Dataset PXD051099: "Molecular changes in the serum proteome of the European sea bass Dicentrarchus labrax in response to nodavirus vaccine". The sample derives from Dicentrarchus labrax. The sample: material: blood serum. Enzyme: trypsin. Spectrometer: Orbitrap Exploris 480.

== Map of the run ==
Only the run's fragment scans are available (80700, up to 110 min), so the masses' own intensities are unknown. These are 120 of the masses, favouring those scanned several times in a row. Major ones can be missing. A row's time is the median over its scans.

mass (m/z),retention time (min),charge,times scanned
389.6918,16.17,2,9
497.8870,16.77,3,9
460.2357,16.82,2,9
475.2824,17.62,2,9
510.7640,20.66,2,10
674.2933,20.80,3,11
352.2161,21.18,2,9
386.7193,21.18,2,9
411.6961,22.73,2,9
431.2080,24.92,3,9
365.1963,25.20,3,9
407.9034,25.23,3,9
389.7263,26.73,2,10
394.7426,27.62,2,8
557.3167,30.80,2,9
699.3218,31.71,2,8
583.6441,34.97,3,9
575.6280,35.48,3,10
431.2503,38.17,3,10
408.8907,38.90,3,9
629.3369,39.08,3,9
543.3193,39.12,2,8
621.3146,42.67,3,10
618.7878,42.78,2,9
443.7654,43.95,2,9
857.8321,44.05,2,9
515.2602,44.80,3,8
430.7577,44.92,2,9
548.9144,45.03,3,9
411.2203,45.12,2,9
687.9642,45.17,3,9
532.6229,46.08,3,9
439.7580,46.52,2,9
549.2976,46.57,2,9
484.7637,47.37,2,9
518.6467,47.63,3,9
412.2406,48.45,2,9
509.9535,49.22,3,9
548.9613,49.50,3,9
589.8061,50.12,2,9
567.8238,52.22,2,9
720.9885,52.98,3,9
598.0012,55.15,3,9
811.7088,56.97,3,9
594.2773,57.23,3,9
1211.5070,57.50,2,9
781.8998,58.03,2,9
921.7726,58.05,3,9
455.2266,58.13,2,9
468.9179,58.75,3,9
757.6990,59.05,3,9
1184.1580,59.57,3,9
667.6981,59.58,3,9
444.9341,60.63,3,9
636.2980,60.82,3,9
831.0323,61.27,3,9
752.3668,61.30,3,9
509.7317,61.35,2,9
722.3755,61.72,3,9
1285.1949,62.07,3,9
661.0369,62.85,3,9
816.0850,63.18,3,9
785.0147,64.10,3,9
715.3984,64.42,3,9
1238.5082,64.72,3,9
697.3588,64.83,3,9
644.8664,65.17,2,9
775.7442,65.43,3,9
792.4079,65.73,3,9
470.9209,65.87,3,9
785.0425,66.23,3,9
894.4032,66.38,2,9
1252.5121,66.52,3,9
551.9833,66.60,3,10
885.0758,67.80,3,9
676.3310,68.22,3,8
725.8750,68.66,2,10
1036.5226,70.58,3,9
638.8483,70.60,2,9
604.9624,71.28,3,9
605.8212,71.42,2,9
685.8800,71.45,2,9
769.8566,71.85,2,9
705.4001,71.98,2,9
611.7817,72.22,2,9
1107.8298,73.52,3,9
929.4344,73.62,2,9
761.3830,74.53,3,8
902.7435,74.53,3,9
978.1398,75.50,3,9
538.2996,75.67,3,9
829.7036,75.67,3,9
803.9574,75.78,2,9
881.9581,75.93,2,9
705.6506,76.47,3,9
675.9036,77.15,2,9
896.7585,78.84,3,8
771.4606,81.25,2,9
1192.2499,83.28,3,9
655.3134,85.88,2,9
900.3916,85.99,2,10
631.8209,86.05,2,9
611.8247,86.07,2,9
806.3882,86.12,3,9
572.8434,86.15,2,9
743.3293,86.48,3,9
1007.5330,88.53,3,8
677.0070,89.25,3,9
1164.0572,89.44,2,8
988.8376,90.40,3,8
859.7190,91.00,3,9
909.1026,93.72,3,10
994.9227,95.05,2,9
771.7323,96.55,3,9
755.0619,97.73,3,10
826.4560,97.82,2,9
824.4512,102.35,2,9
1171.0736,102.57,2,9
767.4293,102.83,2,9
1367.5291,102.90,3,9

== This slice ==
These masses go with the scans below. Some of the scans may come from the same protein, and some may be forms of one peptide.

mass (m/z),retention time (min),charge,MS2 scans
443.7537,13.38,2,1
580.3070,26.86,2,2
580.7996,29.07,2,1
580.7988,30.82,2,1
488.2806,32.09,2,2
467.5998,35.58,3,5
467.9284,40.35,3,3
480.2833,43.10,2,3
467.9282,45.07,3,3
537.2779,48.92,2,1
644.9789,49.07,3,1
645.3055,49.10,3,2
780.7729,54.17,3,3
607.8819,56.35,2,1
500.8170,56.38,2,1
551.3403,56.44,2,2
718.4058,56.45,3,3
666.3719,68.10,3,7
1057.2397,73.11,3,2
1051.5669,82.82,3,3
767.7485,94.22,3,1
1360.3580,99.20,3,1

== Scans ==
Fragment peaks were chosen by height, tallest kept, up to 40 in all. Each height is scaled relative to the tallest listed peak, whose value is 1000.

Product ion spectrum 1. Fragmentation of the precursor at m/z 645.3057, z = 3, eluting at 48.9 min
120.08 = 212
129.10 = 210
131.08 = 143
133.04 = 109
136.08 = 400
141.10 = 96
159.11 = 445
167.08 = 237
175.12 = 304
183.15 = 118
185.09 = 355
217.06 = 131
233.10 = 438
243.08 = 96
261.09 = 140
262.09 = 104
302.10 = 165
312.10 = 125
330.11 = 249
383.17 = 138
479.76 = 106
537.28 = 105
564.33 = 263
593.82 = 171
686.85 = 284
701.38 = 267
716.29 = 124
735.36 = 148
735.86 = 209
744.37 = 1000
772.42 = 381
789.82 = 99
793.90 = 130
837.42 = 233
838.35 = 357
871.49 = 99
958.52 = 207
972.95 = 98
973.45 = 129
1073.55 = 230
Matches:
1. EMSVN(+0.98)GELDSVAHGGFKR, confident
Protein: Inter-alpha-trypsin inhibitor heavy chain 3b, tandem duplicate 1 (LOC127372346, A0A8P4KPX1)
Fragment annotation:
* 120.08 = immonium F
* 175.12 = y1
* 233.10 = a2
* 243.08 = b2-H2O
* 261.09 = b2
* 302.10 = internal N(+0.98)GE
* 330.11 = b3-H2O
* 479.76 = y9++
* 537.28 = y10++
* 564.33 = y5
* 593.82 = y11++
* 686.85 = y13++
* 701.38 = y6
* 735.36 = y14-H2O++
* 735.86 = y14-NH3++
* 744.37 = y14++
* 772.42 = y7
* 793.90 = y15++
* 837.42 = y16++
* 871.49 = y8
* 958.52 = y9
* 1073.55 = y10

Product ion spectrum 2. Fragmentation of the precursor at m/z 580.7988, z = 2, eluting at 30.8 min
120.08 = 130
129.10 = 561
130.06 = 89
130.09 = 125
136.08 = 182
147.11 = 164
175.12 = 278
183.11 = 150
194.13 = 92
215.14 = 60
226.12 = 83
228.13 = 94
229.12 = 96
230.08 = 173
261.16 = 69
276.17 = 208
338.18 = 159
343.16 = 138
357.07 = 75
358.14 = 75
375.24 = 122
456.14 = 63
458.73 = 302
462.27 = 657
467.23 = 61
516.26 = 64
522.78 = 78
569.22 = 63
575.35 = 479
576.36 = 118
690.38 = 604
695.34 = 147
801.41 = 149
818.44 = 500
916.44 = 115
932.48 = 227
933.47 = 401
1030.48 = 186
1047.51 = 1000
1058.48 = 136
Matches:
1. INN(+0.98)QDISVTR, probable
Protein: Inter-alpha-trypsin inhibitor heavy chain 3b, tandem duplicate 1 (LOC127372346, A0A8P4KPX1)
Fragment annotation:
* 175.12 = y1
* 228.13 = b2
* 229.12 = internal DI
* 230.08 = internal NN(+0.98)
* 276.17 = y2
* 343.16 = b3
* 358.14 = internal NN(+0.98)Q
* 375.24 = y3
* 462.27 = y4
* 569.22 = b5-NH3
* 575.35 = y5
* 690.38 = y6
* 801.41 = y7-NH3
* 818.44 = y7
* 916.44 = y8-NH3
* 933.47 = y8
* 1030.48 = y9-NH3
* 1047.51 = y9

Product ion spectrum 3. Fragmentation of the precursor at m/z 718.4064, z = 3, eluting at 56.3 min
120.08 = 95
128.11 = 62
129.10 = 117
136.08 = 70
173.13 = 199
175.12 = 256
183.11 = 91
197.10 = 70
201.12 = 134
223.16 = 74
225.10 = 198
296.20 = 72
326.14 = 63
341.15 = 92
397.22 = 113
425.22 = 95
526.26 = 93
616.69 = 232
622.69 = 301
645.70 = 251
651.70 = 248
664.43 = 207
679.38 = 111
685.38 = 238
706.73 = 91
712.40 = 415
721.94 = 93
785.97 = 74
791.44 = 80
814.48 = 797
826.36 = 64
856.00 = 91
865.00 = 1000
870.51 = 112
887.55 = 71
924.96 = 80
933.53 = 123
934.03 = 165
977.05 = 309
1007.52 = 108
Matches:
1. VTSHTGQDLLTIGSVTVIRR, probable
Protein: Inter-alpha-trypsin inhibitor heavy chain 3b, tandem duplicate 1 (LOC127372346, A0A8P4KPX1)
Fragment annotation:
* 173.13 = a2
* 175.12 = y1
* 183.11 = b2-H2O
* 197.10 = internal SH-CO
* 201.12 = b2
* 225.10 = internal SH
* 326.14 = internal TSH
* 397.22 = a4
* 425.22 = b4
* 526.26 = b5
* 622.69 = y17+++
* 651.70 = y18+++
* 664.43 = y12++
* 685.38 = y19+++
* 712.40 = p-H2O+++
* 721.94 = y13++
* 785.97 = y14++
* 814.48 = y15++
* 826.36 = b8
* 856.00 = y16-H2O++
* 865.00 = y16++
* 870.51 = y8-NH3
* 933.53 = y17++
* 934.03 = y17++ isotope
* 977.05 = y18++

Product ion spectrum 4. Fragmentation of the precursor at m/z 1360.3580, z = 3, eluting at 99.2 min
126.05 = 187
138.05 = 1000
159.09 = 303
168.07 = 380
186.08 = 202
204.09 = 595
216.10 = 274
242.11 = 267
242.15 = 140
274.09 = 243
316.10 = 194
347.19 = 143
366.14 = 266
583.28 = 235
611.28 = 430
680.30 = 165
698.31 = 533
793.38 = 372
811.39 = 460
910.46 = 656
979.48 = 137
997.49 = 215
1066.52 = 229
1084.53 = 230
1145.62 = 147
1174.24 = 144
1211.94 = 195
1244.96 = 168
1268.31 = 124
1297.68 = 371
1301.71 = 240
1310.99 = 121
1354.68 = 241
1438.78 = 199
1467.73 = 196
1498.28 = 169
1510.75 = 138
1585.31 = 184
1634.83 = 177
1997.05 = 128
Matches:
1. STAVDHSIVSSPTLDC(+57.02)WLLSAESALHRPLNDFIVSQI, probable
Protein: Inter-alpha-trypsin inhibitor heavy chain 3b, tandem duplicate 1 (LOC127372346, A0A8P4KPX1)
Fragment annotation:
* 159.09 = immonium W
* 216.10 = internal SQ
* 242.11 = b3-H2O
* 242.15 = y2-H2O
* 347.19 = y3
* 583.28 = a6
* 611.28 = b6
* 680.30 = b7-H2O
* 698.31 = b7
* 793.38 = b8-H2O
* 811.39 = b8
* 910.46 = b9
* 979.48 = b10-H2O
* 997.49 = b10
* 1066.52 = b11-H2O
* 1084.53 = b11
* 1145.62 = y10
* 1301.71 = y11
* 1354.68 = p-NH3+++
* 1438.78 = y12
* 1467.73 = b27++
* 1498.28 = y26++
* 1510.75 = b15
* 1585.31 = y28++
* 1634.83 = y29++
* 1997.05 = y18

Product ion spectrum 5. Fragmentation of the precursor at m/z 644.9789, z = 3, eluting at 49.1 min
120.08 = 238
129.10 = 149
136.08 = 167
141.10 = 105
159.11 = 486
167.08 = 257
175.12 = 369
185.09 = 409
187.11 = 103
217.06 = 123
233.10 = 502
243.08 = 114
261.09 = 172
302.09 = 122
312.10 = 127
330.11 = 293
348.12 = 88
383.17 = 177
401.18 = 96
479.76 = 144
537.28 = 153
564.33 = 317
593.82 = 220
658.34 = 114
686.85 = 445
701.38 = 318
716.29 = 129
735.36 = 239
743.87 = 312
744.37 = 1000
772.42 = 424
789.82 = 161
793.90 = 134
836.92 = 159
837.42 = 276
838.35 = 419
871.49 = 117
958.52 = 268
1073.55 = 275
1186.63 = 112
Compared with scan 1, the neutral mass is about 0.98 Da lighter. The peaks in common include scan 1's y7, y8, y9, y9++, y10, y10++, y11++ and y13++. Moved by the same mass, divided by the ion's charge: that scan's y14++ to 743.87, y16++ to 836.92.
Matches:
1. EMSVNGELDSVAHGGFKR, confident
Protein: Inter-alpha-trypsin inhibitor heavy chain 3b, tandem duplicate 1 (LOC127372346, A0A8P4KPX1)
Fragment annotation:
* 120.08 = immonium F
* 159.11 = internal SV-CO
* 175.12 = y1
* 187.11 = internal SV
* 233.10 = a2
* 243.08 = b2-H2O
* 261.09 = b2
* 330.11 = b3-H2O
* 348.12 = b3
* 479.76 = y9++
* 537.28 = y10++
* 564.33 = y5
* 593.82 = y11++
* 658.34 = y12++
* 686.85 = y13++
* 701.38 = y6
* 735.36 = y14-NH3++
* 743.87 = y14++
* 772.42 = y7
* 836.92 = y16++
* 837.42 = y16++ isotope
* 871.49 = y8
* 958.52 = y9
* 1073.55 = y10
* 1186.63 = y11

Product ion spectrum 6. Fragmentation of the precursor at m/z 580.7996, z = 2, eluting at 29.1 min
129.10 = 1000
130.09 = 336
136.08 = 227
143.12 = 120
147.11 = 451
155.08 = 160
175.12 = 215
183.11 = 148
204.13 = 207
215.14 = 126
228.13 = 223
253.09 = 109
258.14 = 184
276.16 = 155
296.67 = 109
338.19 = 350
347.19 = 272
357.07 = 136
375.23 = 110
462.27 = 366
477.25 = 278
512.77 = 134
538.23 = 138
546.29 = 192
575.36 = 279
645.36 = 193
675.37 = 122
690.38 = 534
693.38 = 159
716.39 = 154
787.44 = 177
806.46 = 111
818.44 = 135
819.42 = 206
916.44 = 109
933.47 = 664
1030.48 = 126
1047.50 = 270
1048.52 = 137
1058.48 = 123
Same precursor as scan 2, but 2 min earlier. A modification may sit on another residue here, which would move the fragments between the two sites. Shared peaks include scan 2's b2, y1, y3, y4, y5, y6, y8 and y9.
Matches:
1. INNQ(+0.98)DISVTR, possible
2. INN(+0.98)QDISVTR, possible
Protein: Inter-alpha-trypsin inhibitor heavy chain 3b, tandem duplicate 1 (LOC127372346, A0A8P4KPX1)
Fragment annotation (best match):
* 175.12 = y1
* 228.13 = b2
* 375.23 = y3
* 462.27 = y4
* 575.36 = y5
* 690.38 = y6
* 819.42 = y7
* 916.44 = y8-NH3
* 933.47 = y8
* 1030.48 = y9-NH3
* 1047.50 = y9

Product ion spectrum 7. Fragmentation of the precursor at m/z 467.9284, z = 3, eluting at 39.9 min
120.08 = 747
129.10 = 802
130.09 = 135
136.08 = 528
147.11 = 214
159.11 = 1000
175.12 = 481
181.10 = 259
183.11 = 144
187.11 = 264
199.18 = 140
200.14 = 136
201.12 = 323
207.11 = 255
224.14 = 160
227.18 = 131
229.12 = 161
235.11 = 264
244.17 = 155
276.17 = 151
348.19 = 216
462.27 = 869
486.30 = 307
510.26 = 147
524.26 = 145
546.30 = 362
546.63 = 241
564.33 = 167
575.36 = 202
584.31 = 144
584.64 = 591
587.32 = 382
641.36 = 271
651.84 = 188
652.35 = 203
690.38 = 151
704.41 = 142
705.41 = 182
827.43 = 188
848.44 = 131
Matches:
1. LKINN(+0.98)QDISVTR, possible
2. LKIN(+0.98)NQDISVTR, unlikely
3. LKINNQ(+0.98)DISVTR, unlikely
Protein: Inter-alpha-trypsin inhibitor heavy chain 3b, tandem duplicate 1 (LOC127372346, A0A8P4KPX1)
Fragment annotation (best match):
* 175.12 = y1
* 276.17 = y2
* 348.19 = b6-NH3++
* 462.27 = y4
* 524.26 = y9++
* 575.36 = y5
* 690.38 = y6
* 827.43 = b7

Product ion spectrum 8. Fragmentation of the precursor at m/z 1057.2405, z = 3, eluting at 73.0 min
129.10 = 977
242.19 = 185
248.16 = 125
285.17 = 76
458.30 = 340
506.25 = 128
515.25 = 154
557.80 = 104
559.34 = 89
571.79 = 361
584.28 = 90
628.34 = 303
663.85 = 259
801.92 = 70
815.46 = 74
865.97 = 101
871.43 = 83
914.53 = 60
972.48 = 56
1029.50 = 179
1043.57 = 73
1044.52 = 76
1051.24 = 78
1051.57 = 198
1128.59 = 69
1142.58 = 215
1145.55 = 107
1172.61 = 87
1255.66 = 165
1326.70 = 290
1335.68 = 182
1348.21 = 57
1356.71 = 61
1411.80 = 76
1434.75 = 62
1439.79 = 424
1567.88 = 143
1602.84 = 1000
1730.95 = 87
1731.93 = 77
Matches:
1. QRPSDTSVTGILALKPAVYEEVQQTPITK, confident
Protein: Inter-alpha-trypsin inhibitor heavy chain 3b, tandem duplicate 1 (LOC127372346, A0A8P4KPX1)
Fragment annotation:
* 129.10 = y1-H2O
* 242.19 = internal LK
* 248.16 = y2
* 285.17 = b2
* 458.30 = y4
* 506.25 = b10-H2O++
* 515.25 = b10++
* 559.34 = y5
* 571.79 = b11++
* 584.28 = b5
* 628.34 = b12++
* 663.85 = b13++
* 801.92 = y14++
* 815.46 = y7
* 865.97 = y15++
* 871.43 = b8
* 914.53 = y8
* 972.48 = b9
* 1029.50 = b10
* 1043.57 = y9
* 1051.24 = p-H2O+++
* 1051.57 = p-NH3+++
* 1128.59 = b21++
* 1142.58 = b11
* 1172.61 = y10
* 1255.66 = b12
* 1326.70 = b13
* 1335.68 = y11
* 1356.71 = b25++
* 1411.80 = a14
* 1434.75 = y12
* 1439.79 = b14
* 1567.88 = b15
* 1602.84 = y14

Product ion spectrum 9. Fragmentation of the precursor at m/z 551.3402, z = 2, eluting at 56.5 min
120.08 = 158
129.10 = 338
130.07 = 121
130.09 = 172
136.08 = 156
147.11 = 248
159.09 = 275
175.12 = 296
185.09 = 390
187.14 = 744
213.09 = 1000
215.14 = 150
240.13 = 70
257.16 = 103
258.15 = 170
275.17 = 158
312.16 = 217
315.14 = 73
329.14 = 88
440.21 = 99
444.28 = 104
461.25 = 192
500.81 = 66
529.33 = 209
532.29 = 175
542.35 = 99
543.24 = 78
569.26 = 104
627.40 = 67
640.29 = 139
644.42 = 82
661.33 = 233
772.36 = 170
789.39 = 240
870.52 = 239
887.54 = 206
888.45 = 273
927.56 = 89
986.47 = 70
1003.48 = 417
Matches:
1. TIGSVTVIRR, likely
Protein: Inter-alpha-trypsin inhibitor heavy chain 3b, tandem duplicate 1 (LOC127372346, A0A8P4KPX1), if the peptide is right
Fragment annotation:
* 175.12 = y1
* 187.14 = a2
* 215.14 = b2
* 240.13 = internal IGS-H2O
* 258.15 = internal IGS
* 444.28 = y8++
* 500.81 = y9++
* 627.40 = y5-NH3
* 644.42 = y5
* 870.52 = y8-NH3
* 887.54 = y8
* 927.56 = b9

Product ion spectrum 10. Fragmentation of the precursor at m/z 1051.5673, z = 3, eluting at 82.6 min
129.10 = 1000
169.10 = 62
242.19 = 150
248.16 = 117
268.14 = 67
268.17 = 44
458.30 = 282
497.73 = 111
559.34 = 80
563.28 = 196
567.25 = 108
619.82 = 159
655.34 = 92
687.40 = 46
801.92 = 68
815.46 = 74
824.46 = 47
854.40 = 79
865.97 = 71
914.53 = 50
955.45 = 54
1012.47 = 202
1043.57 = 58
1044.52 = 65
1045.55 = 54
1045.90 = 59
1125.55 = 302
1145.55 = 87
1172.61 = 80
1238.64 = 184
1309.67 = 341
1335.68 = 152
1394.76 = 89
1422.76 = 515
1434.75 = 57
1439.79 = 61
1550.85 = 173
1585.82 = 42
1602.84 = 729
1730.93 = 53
Compared with scan 8, the neutral mass is about 17.02 Da lighter. Shared peaks include scan 8's y8, y9, y10, y11, y12, y14, y14++ and y15++. Moved by the same mass: that scan's b2 to 268.14, b5 to 567.25, b8 to 854.40, b9 to 955.45, b10 to 1012.47.
Matches:
1. (-17.03)-QRPSDTSVTGILALKPAVYEEVQQTPITK, confident
Protein: Inter-alpha-trypsin inhibitor heavy chain 3b, tandem duplicate 1 (LOC127372346, A0A8P4KPX1)
Fragment annotation:
* 129.10 = y1-H2O
* 169.10 = internal PA
* 242.19 = internal LK
* 248.16 = y2
* 268.14 = b2
* 268.17 = internal PAV
* 458.30 = y4
* 497.73 = b10-H2O++
* 559.34 = y5
* 563.28 = b11++
* 567.25 = b5
* 619.82 = b12++
* 655.34 = b13++
* 687.40 = y6
* 801.92 = y14++
* 815.46 = y7
* 824.46 = b16++
* 854.40 = b8
* 865.97 = y15++
* 914.53 = y8
* 955.45 = b9
* 1012.47 = b10
* 1043.57 = y9
* 1045.55 = p-H2O+++
* 1125.55 = b11
* 1172.61 = y10
* 1238.64 = b12
* 1309.67 = b13
* 1335.68 = y11
* 1394.76 = a14
* 1422.76 = b14
* 1434.75 = y12
* 1550.85 = b15
* 1585.82 = y14-NH3
* 1602.84 = y14
* 1730.93 = y15

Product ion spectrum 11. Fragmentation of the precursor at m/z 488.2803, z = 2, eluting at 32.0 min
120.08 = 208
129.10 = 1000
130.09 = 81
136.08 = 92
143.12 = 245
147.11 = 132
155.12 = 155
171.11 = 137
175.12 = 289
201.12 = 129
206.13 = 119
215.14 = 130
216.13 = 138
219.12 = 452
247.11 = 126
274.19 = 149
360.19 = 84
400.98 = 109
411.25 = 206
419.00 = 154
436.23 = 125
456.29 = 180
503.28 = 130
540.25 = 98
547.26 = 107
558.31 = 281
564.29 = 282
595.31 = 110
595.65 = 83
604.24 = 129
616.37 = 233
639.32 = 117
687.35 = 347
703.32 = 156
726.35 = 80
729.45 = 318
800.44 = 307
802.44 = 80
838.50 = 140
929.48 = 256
Matches:
1. M(+15.99)VILVQEK, confident
Protein: Inter-alpha-trypsin inhibitor heavy chain 3b, tandem duplicate 1 (LOC127372346, A0A8P4KPX1)
Fragment annotation:
* 129.10 = y1-H2O
* 130.09 = y1-NH3
* 147.11 = y1
* 219.12 = a2
* 247.11 = b2
* 360.19 = b3
* 503.28 = y4
* 616.37 = y5
* 729.45 = y6

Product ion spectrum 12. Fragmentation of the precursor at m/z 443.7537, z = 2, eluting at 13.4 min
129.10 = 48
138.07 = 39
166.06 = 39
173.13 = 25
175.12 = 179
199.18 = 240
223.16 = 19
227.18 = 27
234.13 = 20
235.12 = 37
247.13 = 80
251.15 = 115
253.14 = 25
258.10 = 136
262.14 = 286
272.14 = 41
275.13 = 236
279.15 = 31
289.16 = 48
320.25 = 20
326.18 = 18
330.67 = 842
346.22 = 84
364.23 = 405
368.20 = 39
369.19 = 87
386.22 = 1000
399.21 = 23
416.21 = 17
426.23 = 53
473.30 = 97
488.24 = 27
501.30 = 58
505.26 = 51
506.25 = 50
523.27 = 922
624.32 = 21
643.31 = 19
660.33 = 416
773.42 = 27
Matches:
1. LLHHPNR, confident
Protein: Inter-alpha-trypsin inhibitor heavy chain 3b, tandem duplicate 1 (LOC127372346, A0A8P4KPX1)
Fragment annotation:
* 175.12 = y1
* 199.18 = a2
* 227.18 = b2
* 235.12 = internal HP
* 247.13 = internal HH-CO
* 251.15 = b4++
* 262.14 = y4++
* 272.14 = y2-NH3
* 275.13 = internal HH
* 289.16 = y2
* 330.67 = y5++
* 346.22 = b3-H2O
* 364.23 = b3
* 368.20 = y3-H2O
* 369.19 = y3-NH3
* 386.22 = y3
* 473.30 = a4
* 501.30 = b4
* 505.26 = y4-H2O
* 506.25 = y4-NH3
* 523.27 = y4
* 643.31 = y5-NH3
* 660.33 = y5
* 773.42 = y6

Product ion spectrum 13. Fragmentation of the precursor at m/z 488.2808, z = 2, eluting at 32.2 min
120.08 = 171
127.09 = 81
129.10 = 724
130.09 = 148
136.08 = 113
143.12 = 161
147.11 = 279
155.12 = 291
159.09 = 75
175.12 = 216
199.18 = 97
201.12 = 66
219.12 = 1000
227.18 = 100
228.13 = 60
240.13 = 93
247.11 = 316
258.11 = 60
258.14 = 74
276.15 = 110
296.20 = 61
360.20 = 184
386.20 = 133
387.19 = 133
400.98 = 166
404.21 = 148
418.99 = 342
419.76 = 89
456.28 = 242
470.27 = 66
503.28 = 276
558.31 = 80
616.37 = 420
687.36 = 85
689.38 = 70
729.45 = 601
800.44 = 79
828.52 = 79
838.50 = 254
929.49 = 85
The same precursor as scan 11 and at about the same time. Recurring here: that scan's b2, b3, y1, y4, y5 and y6.
Matches:
1. M(+15.99)VILVQEK, confident
Protein: Inter-alpha-trypsin inhibitor heavy chain 3b, tandem duplicate 1 (LOC127372346, A0A8P4KPX1)
Fragment annotation:
* 129.10 = y1-H2O
* 130.09 = y1-NH3
* 147.11 = y1
* 199.18 = internal IL-CO
* 219.12 = a2
* 227.18 = internal IL
* 228.13 = internal VQ
* 247.11 = b2
* 258.11 = internal QE
* 258.14 = y2-H2O
* 276.15 = y2
* 296.20 = b3-CH4SO
* 360.20 = b3
* 386.20 = y3-H2O
* 387.19 = y3-NH3
* 404.21 = y3
* 456.28 = p-CH4SO++
* 503.28 = y4
* 616.37 = y5
* 729.45 = y6
* 828.52 = y7

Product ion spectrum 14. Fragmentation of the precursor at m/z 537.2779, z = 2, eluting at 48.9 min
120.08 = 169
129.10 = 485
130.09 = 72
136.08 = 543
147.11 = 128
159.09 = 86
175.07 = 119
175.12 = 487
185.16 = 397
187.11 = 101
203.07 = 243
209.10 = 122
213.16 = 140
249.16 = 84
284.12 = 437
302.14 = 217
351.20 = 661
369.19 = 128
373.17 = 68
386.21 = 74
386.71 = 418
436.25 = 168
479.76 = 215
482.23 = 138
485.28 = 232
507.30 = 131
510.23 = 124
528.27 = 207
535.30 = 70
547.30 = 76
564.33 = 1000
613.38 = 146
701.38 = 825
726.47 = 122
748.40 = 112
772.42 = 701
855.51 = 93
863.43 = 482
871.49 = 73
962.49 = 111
Compared with scan 5, this peptide measures about 859.37 Da lighter. Recurring here: that scan's y1, y5, y6, y7, y8 and y9++.
Matches:
1. DSVAHGGFKR, confident
Protein: Inter-alpha-trypsin inhibitor heavy chain 3b, tandem duplicate 1 (LOC127372346, A0A8P4KPX1)
Fragment annotation:
* 120.08 = immonium F
* 175.07 = a2
* 175.12 = y1
* 187.11 = internal SV
* 203.07 = b2
* 209.10 = internal AH
* 302.14 = b3
* 351.20 = y6++
* 373.17 = b4
* 386.71 = y7++
* 436.25 = y8++
* 479.76 = y9++
* 482.23 = a5
* 507.30 = y4
* 510.23 = b5
* 528.27 = p-H2O++
* 547.30 = y5-NH3
* 564.33 = y5
* 701.38 = y6
* 772.42 = y7
* 871.49 = y8

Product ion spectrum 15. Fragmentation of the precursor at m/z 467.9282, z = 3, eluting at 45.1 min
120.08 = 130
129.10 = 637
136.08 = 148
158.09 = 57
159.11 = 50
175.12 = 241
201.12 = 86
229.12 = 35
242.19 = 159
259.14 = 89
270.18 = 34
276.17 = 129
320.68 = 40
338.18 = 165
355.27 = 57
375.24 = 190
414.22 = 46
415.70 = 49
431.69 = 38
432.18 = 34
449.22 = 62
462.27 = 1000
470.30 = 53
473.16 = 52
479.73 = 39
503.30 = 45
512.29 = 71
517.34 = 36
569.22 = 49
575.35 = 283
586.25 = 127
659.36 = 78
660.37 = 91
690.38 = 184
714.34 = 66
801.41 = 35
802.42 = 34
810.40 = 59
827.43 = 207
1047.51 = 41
Against scan 2, the neutral mass is about 241.18 Da heavier. Recurring here: scan 2's y1, y2, y3, y4, y5, y6 and y9.
Matches:
1. LKIN(+0.98)NQDISVTR, probable
Protein: Inter-alpha-trypsin inhibitor heavy chain 3b, tandem duplicate 1 (LOC127372346, A0A8P4KPX1)
Fragment annotation:
* 158.09 = y1-NH3
* 175.12 = y1
* 201.12 = internal IS
* 229.12 = internal IN(+0.98)
* 242.19 = b2
* 259.14 = y2-NH3
* 276.17 = y2
* 355.27 = b3
* 375.24 = y3
* 414.22 = b7++
* 462.27 = y4
* 470.30 = b4
* 473.16 = internal N(+0.98)NQD
* 575.35 = y5
* 690.38 = y6
* 801.41 = y7-NH3
* 810.40 = b7-NH3
* 827.43 = b7
* 1047.51 = y9

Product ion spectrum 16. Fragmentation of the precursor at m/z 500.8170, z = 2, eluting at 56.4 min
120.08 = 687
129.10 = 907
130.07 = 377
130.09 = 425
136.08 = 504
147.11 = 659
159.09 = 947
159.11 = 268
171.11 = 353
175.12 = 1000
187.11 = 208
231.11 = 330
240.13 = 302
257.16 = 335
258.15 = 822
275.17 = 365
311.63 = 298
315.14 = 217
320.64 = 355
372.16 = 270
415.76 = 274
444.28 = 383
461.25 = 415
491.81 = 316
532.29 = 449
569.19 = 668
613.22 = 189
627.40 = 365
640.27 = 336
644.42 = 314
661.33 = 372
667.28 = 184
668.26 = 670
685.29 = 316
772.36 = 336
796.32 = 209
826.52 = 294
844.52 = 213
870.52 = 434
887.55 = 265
Matches:
1. IGSVTVIRR, confident
Protein: Inter-alpha-trypsin inhibitor heavy chain 3b, tandem duplicate 1 (LOC127372346, A0A8P4KPX1)
Fragment annotation:
* 171.11 = b2
* 175.12 = y1
* 240.13 = b3-H2O
* 258.15 = b3
* 415.76 = y7++
* 444.28 = y8++
* 491.81 = p-H2O++
* 627.40 = y5-NH3
* 644.42 = y5
* 826.52 = b8
* 870.52 = y8-NH3
* 887.55 = y8

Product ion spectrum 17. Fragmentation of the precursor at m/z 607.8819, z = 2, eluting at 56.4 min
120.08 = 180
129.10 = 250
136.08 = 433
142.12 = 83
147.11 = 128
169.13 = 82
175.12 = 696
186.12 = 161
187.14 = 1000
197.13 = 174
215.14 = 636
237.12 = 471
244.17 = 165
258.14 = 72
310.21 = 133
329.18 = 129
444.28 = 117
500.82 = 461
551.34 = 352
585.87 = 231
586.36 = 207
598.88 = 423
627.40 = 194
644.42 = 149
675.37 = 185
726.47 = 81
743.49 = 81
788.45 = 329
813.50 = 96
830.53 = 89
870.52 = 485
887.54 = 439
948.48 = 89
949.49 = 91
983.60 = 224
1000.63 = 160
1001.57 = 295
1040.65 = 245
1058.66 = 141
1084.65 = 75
Against scan 16, the neutral mass is about 214.13 Da heavier. The peaks in common include that scan's y1, y5, y8 and y8++. Moved by the same mass: scan 16's b8 to 1040.65 (b10 here).
Matches:
1. LTIGSVTVIRR, confident
Protein: Inter-alpha-trypsin inhibitor heavy chain 3b, tandem duplicate 1 (LOC127372346, A0A8P4KPX1)
Fragment annotation:
* 175.12 = y1
* 187.14 = a2
* 197.13 = b2-H2O
* 215.14 = b2
* 258.14 = internal IGS
* 310.21 = b3-H2O
* 444.28 = y8++
* 500.82 = y9++
* 551.34 = y10++
* 598.88 = p-H2O++
* 627.40 = y5-NH3
* 644.42 = y5
* 726.47 = y6-NH3
* 743.49 = y6
* 813.50 = y7-NH3
* 830.53 = y7
* 870.52 = y8-NH3
* 887.54 = y8
* 983.60 = y9-NH3
* 1000.63 = y9
* 1040.65 = b10
* 1084.65 = y10-NH3

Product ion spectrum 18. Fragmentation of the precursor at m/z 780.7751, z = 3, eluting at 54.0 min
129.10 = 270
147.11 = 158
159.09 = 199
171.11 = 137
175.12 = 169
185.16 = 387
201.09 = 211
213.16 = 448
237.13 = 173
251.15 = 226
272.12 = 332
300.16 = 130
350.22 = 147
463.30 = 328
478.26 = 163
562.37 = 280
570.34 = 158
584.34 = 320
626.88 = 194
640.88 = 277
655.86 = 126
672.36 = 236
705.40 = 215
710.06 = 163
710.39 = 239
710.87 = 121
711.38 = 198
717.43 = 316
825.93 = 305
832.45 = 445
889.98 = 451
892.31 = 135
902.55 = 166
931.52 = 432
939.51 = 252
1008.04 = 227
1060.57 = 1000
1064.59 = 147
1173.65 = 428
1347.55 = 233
Matches:
1. IVIHVKPDQHIEVDTAGITVR, confident
Protein: Inter-alpha-trypsin inhibitor heavy chain 3b, tandem duplicate 1 (LOC127372346, A0A8P4KPX1)
Fragment annotation:
* 171.11 = internal GI
* 175.12 = y1
* 185.16 = a2
* 213.16 = b2
* 237.13 = internal HV
* 251.15 = internal IH
* 350.22 = internal VIH
* 463.30 = b4
* 562.37 = b5
* 584.34 = b10++
* 640.88 = b11++
* 655.86 = y12++
* 672.36 = y18+++
* 705.40 = b12++
* 710.06 = y19+++
* 710.39 = y19+++ isotope
* 711.38 = y13-NH3++
* 717.43 = y7
* 825.93 = y15++
* 832.45 = y8
* 889.98 = y16++
* 902.55 = b8
* 931.52 = y9
* 939.51 = y17++
* 1008.04 = y18++
* 1060.57 = y10
* 1064.59 = y19++
* 1173.65 = y11

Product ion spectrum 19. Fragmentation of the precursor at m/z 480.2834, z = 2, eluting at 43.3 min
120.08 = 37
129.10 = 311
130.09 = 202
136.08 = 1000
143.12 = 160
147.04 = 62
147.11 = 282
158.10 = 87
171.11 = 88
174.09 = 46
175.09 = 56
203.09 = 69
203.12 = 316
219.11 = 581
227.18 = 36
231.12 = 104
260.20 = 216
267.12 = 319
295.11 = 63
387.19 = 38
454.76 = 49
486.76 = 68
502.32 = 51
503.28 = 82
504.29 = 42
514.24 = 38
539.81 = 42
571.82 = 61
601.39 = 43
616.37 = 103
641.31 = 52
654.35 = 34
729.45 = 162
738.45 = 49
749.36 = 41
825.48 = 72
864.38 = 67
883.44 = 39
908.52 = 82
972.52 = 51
Against scan 11, this peptide measures about 15.99 Da lighter. The peaks in common include that scan's y1, y4, y5 and y6. Moved by the same mass: that scan's b2 to 231.12.
Matches:
1. MVILVQEK, confident
Protein: Inter-alpha-trypsin inhibitor heavy chain 3b, tandem duplicate 1 (LOC127372346, A0A8P4KPX1)
Fragment annotation:
* 129.10 = y1-H2O
* 130.09 = y1-NH3
* 147.11 = y1
* 203.12 = a2
* 231.12 = b2
* 387.19 = y3-NH3
* 503.28 = y4
* 616.37 = y5
* 729.45 = y6
Probable second peptide in the scan: YMAVM(+15.99)SHVIELK [z=3] - y2 260.20, b2 295.11, y4 502.32, y5 601.39, y6 738.45, y7 825.48, y8 972.52

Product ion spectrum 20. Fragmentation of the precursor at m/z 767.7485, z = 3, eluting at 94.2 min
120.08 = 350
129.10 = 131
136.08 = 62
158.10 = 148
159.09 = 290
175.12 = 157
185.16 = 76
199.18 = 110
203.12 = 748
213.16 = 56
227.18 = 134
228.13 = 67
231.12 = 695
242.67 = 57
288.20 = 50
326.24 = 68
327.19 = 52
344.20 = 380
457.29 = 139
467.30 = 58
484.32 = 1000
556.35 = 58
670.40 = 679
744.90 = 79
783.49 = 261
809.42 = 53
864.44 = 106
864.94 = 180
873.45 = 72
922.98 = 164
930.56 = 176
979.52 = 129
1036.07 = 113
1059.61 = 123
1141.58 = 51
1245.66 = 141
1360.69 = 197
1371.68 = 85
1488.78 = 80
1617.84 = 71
Matches:
1. MVILVQEKDGEEFLWPVLR, confident
Protein: Inter-alpha-trypsin inhibitor heavy chain 3b, tandem duplicate 1 (LOC127372346, A0A8P4KPX1)
Fragment annotation:
* 120.08 = immonium F
* 159.09 = immonium W
* 175.12 = y1
* 185.16 = internal VI-CO
* 199.18 = internal IL-CO
* 203.12 = a2
* 213.16 = internal VI
* 227.18 = internal IL
* 228.13 = internal VQ
* 231.12 = b2
* 242.67 = y4++
* 288.20 = y2
* 326.24 = internal VIL
* 327.19 = y5-NH3++
* 344.20 = b3
* 457.29 = b4
* 467.30 = y4-NH3
* 484.32 = y4
* 556.35 = b5
* 670.40 = y5
* 744.90 = y12++
* 783.49 = y6
* 809.42 = y13++
* 864.44 = y14-H2O++
* 864.94 = y14-NH3++
* 873.45 = y14++
* 922.98 = y15++
* 930.56 = y7
* 979.52 = y16++
* 1036.07 = y17++
* 1245.66 = y10
* 1360.69 = y11
* 1371.68 = b12
* 1488.78 = y12
* 1617.84 = y13

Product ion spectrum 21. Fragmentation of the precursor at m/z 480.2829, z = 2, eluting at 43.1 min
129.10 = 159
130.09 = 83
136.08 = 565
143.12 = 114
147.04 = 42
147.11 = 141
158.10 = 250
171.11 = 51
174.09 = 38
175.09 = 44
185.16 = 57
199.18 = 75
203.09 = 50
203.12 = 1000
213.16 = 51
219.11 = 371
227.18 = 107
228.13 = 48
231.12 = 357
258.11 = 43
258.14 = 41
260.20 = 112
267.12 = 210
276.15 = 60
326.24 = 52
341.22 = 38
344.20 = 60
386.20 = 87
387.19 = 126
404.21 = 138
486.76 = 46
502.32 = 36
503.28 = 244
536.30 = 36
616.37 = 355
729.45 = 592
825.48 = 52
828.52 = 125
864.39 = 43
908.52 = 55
Same precursor as scan 19 and at about the same time. The peaks in common include scan 19's b2, y1, y4, y5 and y6.
Matches:
1. MVILVQEK, confident
Protein: Inter-alpha-trypsin inhibitor heavy chain 3b, tandem duplicate 1 (LOC127372346, A0A8P4KPX1)
Fragment annotation:
* 129.10 = y1-H2O
* 130.09 = y1-NH3
* 147.11 = y1
* 185.16 = internal VI-CO
* 199.18 = internal IL-CO
* 203.12 = a2
* 213.16 = internal VI
* 227.18 = internal IL
* 228.13 = internal VQ
* 231.12 = b2
* 258.11 = internal QE
* 258.14 = y2-H2O
* 276.15 = y2
* 326.24 = internal VIL
* 341.22 = internal LVQ
* 344.20 = b3
* 386.20 = y3-H2O
* 387.19 = y3-NH3
* 404.21 = y3
* 503.28 = y4
* 616.37 = y5
* 729.45 = y6
* 828.52 = y7

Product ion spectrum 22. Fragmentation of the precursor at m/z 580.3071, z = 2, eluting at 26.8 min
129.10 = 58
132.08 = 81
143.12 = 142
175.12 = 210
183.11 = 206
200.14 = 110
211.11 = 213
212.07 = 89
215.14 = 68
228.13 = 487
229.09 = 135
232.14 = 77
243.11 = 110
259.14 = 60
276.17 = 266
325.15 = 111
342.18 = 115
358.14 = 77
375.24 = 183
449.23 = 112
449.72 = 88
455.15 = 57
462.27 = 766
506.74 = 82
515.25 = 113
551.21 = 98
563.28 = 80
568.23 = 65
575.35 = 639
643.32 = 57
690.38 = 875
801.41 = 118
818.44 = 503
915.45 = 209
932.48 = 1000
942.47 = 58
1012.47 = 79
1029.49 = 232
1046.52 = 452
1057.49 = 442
Against scan 2, the neutral mass is about 0.98 Da lighter. Recurring here: that scan's b2, y1, y2, y3, y4, y5, y6 and y7. Moved by the same mass: scan 2's b3 to 342.18, y8 to 932.48, y9 to 1046.52.
Matches:
1. INNQDISVTR, confident
Protein: Inter-alpha-trypsin inhibitor heavy chain 3b, tandem duplicate 1 (LOC127372346, A0A8P4KPX1)
Fragment annotation:
* 175.12 = y1
* 200.14 = a2
* 211.11 = b2-NH3
* 228.13 = b2
* 229.09 = internal NN
* 243.11 = internal NQ
* 259.14 = y2-NH3
* 276.17 = y2
* 325.15 = b3-NH3
* 342.18 = b3
* 358.14 = internal NQD
* 375.24 = y3
* 462.27 = y4
* 515.25 = y9-NH3++
* 568.23 = b5-NH3
* 575.35 = y5
* 690.38 = y6
* 801.41 = y7-NH3
* 818.44 = y7
* 915.45 = y8-NH3
* 932.48 = y8
* 1029.49 = y9-NH3
* 1046.52 = y9

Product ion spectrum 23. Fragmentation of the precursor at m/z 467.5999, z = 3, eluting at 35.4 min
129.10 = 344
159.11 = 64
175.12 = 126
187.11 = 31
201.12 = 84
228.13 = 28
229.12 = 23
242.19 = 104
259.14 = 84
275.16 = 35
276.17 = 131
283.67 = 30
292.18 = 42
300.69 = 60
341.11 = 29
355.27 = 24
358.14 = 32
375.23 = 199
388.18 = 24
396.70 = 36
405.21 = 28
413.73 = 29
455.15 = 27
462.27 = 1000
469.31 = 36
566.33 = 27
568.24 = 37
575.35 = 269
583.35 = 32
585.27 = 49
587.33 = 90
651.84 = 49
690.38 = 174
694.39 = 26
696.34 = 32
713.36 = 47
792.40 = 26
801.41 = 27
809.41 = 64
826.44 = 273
Compared with scan 15, the neutral mass is about 0.98 Da lighter. Recurring here: that scan's b2, b3, y1, y2, y3, y4, y5 and y6. Shifted by that mass, divided by the ion's charge: scan 15's b4 to 469.31, b7 to 826.44, b7++ to 413.73.
Matches:
1. LKINNQDISVTR, confident
Protein: Inter-alpha-trypsin inhibitor heavy chain 3b, tandem duplicate 1 (LOC127372346, A0A8P4KPX1)
Fragment annotation:
* 159.11 = internal SV-CO
* 175.12 = y1
* 187.11 = internal SV
* 201.12 = internal IS
* 228.13 = internal IN
* 229.12 = internal DI
* 242.19 = b2
* 259.14 = y2-NH3
* 276.17 = y2
* 283.67 = b5-NH3++
* 292.18 = b5++
* 355.27 = b3
* 358.14 = internal NQD
* 375.23 = y3
* 405.21 = b7-NH3++
* 413.73 = b7++
* 462.27 = y4
* 469.31 = b4
* 566.33 = b5-NH3
* 575.35 = y5
* 583.35 = b5
* 690.38 = y6
* 694.39 = b6-NH3
* 801.41 = y7-NH3
* 809.41 = b7-NH3
* 826.44 = b7

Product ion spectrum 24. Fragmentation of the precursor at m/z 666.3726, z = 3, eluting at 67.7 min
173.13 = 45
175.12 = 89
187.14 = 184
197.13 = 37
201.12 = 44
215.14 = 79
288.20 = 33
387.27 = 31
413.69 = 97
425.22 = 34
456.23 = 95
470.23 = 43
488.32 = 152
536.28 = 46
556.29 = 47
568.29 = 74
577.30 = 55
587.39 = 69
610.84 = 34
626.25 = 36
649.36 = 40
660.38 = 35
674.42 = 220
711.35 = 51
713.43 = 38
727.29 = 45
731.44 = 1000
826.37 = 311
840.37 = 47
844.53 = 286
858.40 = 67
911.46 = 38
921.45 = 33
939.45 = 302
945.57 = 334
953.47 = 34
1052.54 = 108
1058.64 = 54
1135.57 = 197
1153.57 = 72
Compared with scan 3, the neutral mass is about 156.10 Da lighter. Recurring here: that scan's b2, b4, b8 and y1.
Matches:
1. VTSHTGQDLLTIGSVTVIR, confident
Protein: Inter-alpha-trypsin inhibitor heavy chain 3b, tandem duplicate 1 (LOC127372346, A0A8P4KPX1)
Fragment annotation:
* 173.13 = a2
* 175.12 = y1
* 187.14 = internal LT-CO
* 197.13 = internal LT-H2O
* 201.12 = b2
* 215.14 = internal LT
* 288.20 = y2
* 387.27 = y3
* 413.69 = b8++
* 425.22 = b4
* 470.23 = b9++
* 488.32 = y4
* 568.29 = b11-H2O++
* 577.30 = b11++
* 587.39 = y5
* 674.42 = y6
* 711.35 = b7
* 713.43 = y7-H2O
* 731.44 = y7
* 826.37 = b8
* 844.53 = y8
* 911.46 = a9
* 921.45 = b9-H2O
* 939.45 = b9
* 945.57 = y9
* 1052.54 = b10
* 1135.57 = b11-H2O

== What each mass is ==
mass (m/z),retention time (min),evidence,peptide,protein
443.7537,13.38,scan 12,LLHHPNR,"Inter-alpha-trypsin inhibitor heavy chain 3b, tandem duplicate 1 (A0A8P4KPX1)"
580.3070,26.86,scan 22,INNQDISVTR,"Inter-alpha-trypsin inhibitor heavy chain 3b, tandem duplicate 1 (A0A8P4KPX1)"
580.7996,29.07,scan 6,INNQ(+0.98)DISVTR (site uncertain),"Inter-alpha-trypsin inhibitor heavy chain 3b, tandem duplicate 1 (A0A8P4KPX1)"
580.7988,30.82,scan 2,INN(+0.98)QDISVTR,"Inter-alpha-trypsin inhibitor heavy chain 3b, tandem duplicate 1 (A0A8P4KPX1)"
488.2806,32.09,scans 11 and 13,M(+15.99)VILVQEK,"Inter-alpha-trypsin inhibitor heavy chain 3b, tandem duplicate 1 (A0A8P4KPX1)"
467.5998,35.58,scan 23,LKINNQDISVTR,"Inter-alpha-trypsin inhibitor heavy chain 3b, tandem duplicate 1 (A0A8P4KPX1)"
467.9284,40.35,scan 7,LKINN(+0.98)QDISVTR (site uncertain),"Inter-alpha-trypsin inhibitor heavy chain 3b, tandem duplicate 1 (A0A8P4KPX1)"
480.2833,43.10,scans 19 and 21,MVILVQEK,"Inter-alpha-trypsin inhibitor heavy chain 3b, tandem duplicate 1 (A0A8P4KPX1)"
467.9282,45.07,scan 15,LKIN(+0.98)NQDISVTR,"Inter-alpha-trypsin inhibitor heavy chain 3b, tandem duplicate 1 (A0A8P4KPX1)"
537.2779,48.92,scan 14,DSVAHGGFKR,"Inter-alpha-trypsin inhibitor heavy chain 3b, tandem duplicate 1 (A0A8P4KPX1)"
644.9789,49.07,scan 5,EMSVNGELDSVAHGGFKR,"Inter-alpha-trypsin inhibitor heavy chain 3b, tandem duplicate 1 (A0A8P4KPX1)"
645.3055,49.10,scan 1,EMSVN(+0.98)GELDSVAHGGFKR,"Inter-alpha-trypsin inhibitor heavy chain 3b, tandem duplicate 1 (A0A8P4KPX1)"
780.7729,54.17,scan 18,IVIHVKPDQHIEVDTAGITVR,"Inter-alpha-trypsin inhibitor heavy chain 3b, tandem duplicate 1 (A0A8P4KPX1)"
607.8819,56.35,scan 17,LTIGSVTVIRR,"Inter-alpha-trypsin inhibitor heavy chain 3b, tandem duplicate 1 (A0A8P4KPX1)"
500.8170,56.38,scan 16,IGSVTVIRR,"Inter-alpha-trypsin inhibitor heavy chain 3b, tandem duplicate 1 (A0A8P4KPX1)"
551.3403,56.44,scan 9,TIGSVTVIRR (uncertain),"Inter-alpha-trypsin inhibitor heavy chain 3b, tandem duplicate 1 (A0A8P4KPX1), if the peptide is right"
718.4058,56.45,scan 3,VTSHTGQDLLTIGSVTVIRR,"Inter-alpha-trypsin inhibitor heavy chain 3b, tandem duplicate 1 (A0A8P4KPX1)"
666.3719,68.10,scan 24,VTSHTGQDLLTIGSVTVIR,"Inter-alpha-trypsin inhibitor heavy chain 3b, tandem duplicate 1 (A0A8P4KPX1)"
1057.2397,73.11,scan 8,QRPSDTSVTGILALKPAVYEEVQQTPITK,"Inter-alpha-trypsin inhibitor heavy chain 3b, tandem duplicate 1 (A0A8P4KPX1)"
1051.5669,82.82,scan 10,(-17.03)-QRPSDTSVTGILALKPAVYEEVQQTPITK,"Inter-alpha-trypsin inhibitor heavy chain 3b, tandem duplicate 1 (A0A8P4KPX1)"
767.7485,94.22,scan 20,MVILVQEKDGEEFLWPVLR,"Inter-alpha-trypsin inhibitor heavy chain 3b, tandem duplicate 1 (A0A8P4KPX1)"
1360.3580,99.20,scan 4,STAVDHSIVSSPTLDC(+57.02)WLLSAESALHRPLNDFIVSQI,"Inter-alpha-trypsin inhibitor heavy chain 3b, tandem duplicate 1 (A0A8P4KPX1)"

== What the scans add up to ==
- Scans 1, 2, 3, 4, 5, 6, 7, 8, 10, 11, 12, 13, 14, 15, 16, 17, 18, 19, 20, 21, 22, 23 and 24: 14 peptides of Inter-alpha-trypsin inhibitor heavy chain 3b, tandem duplicate 1 (LOC127372346, A0A8P4KPX1). These scans cover residues 741-786, 791-810 and 823-919 of its 919 residues. Scan 9 may belong here too.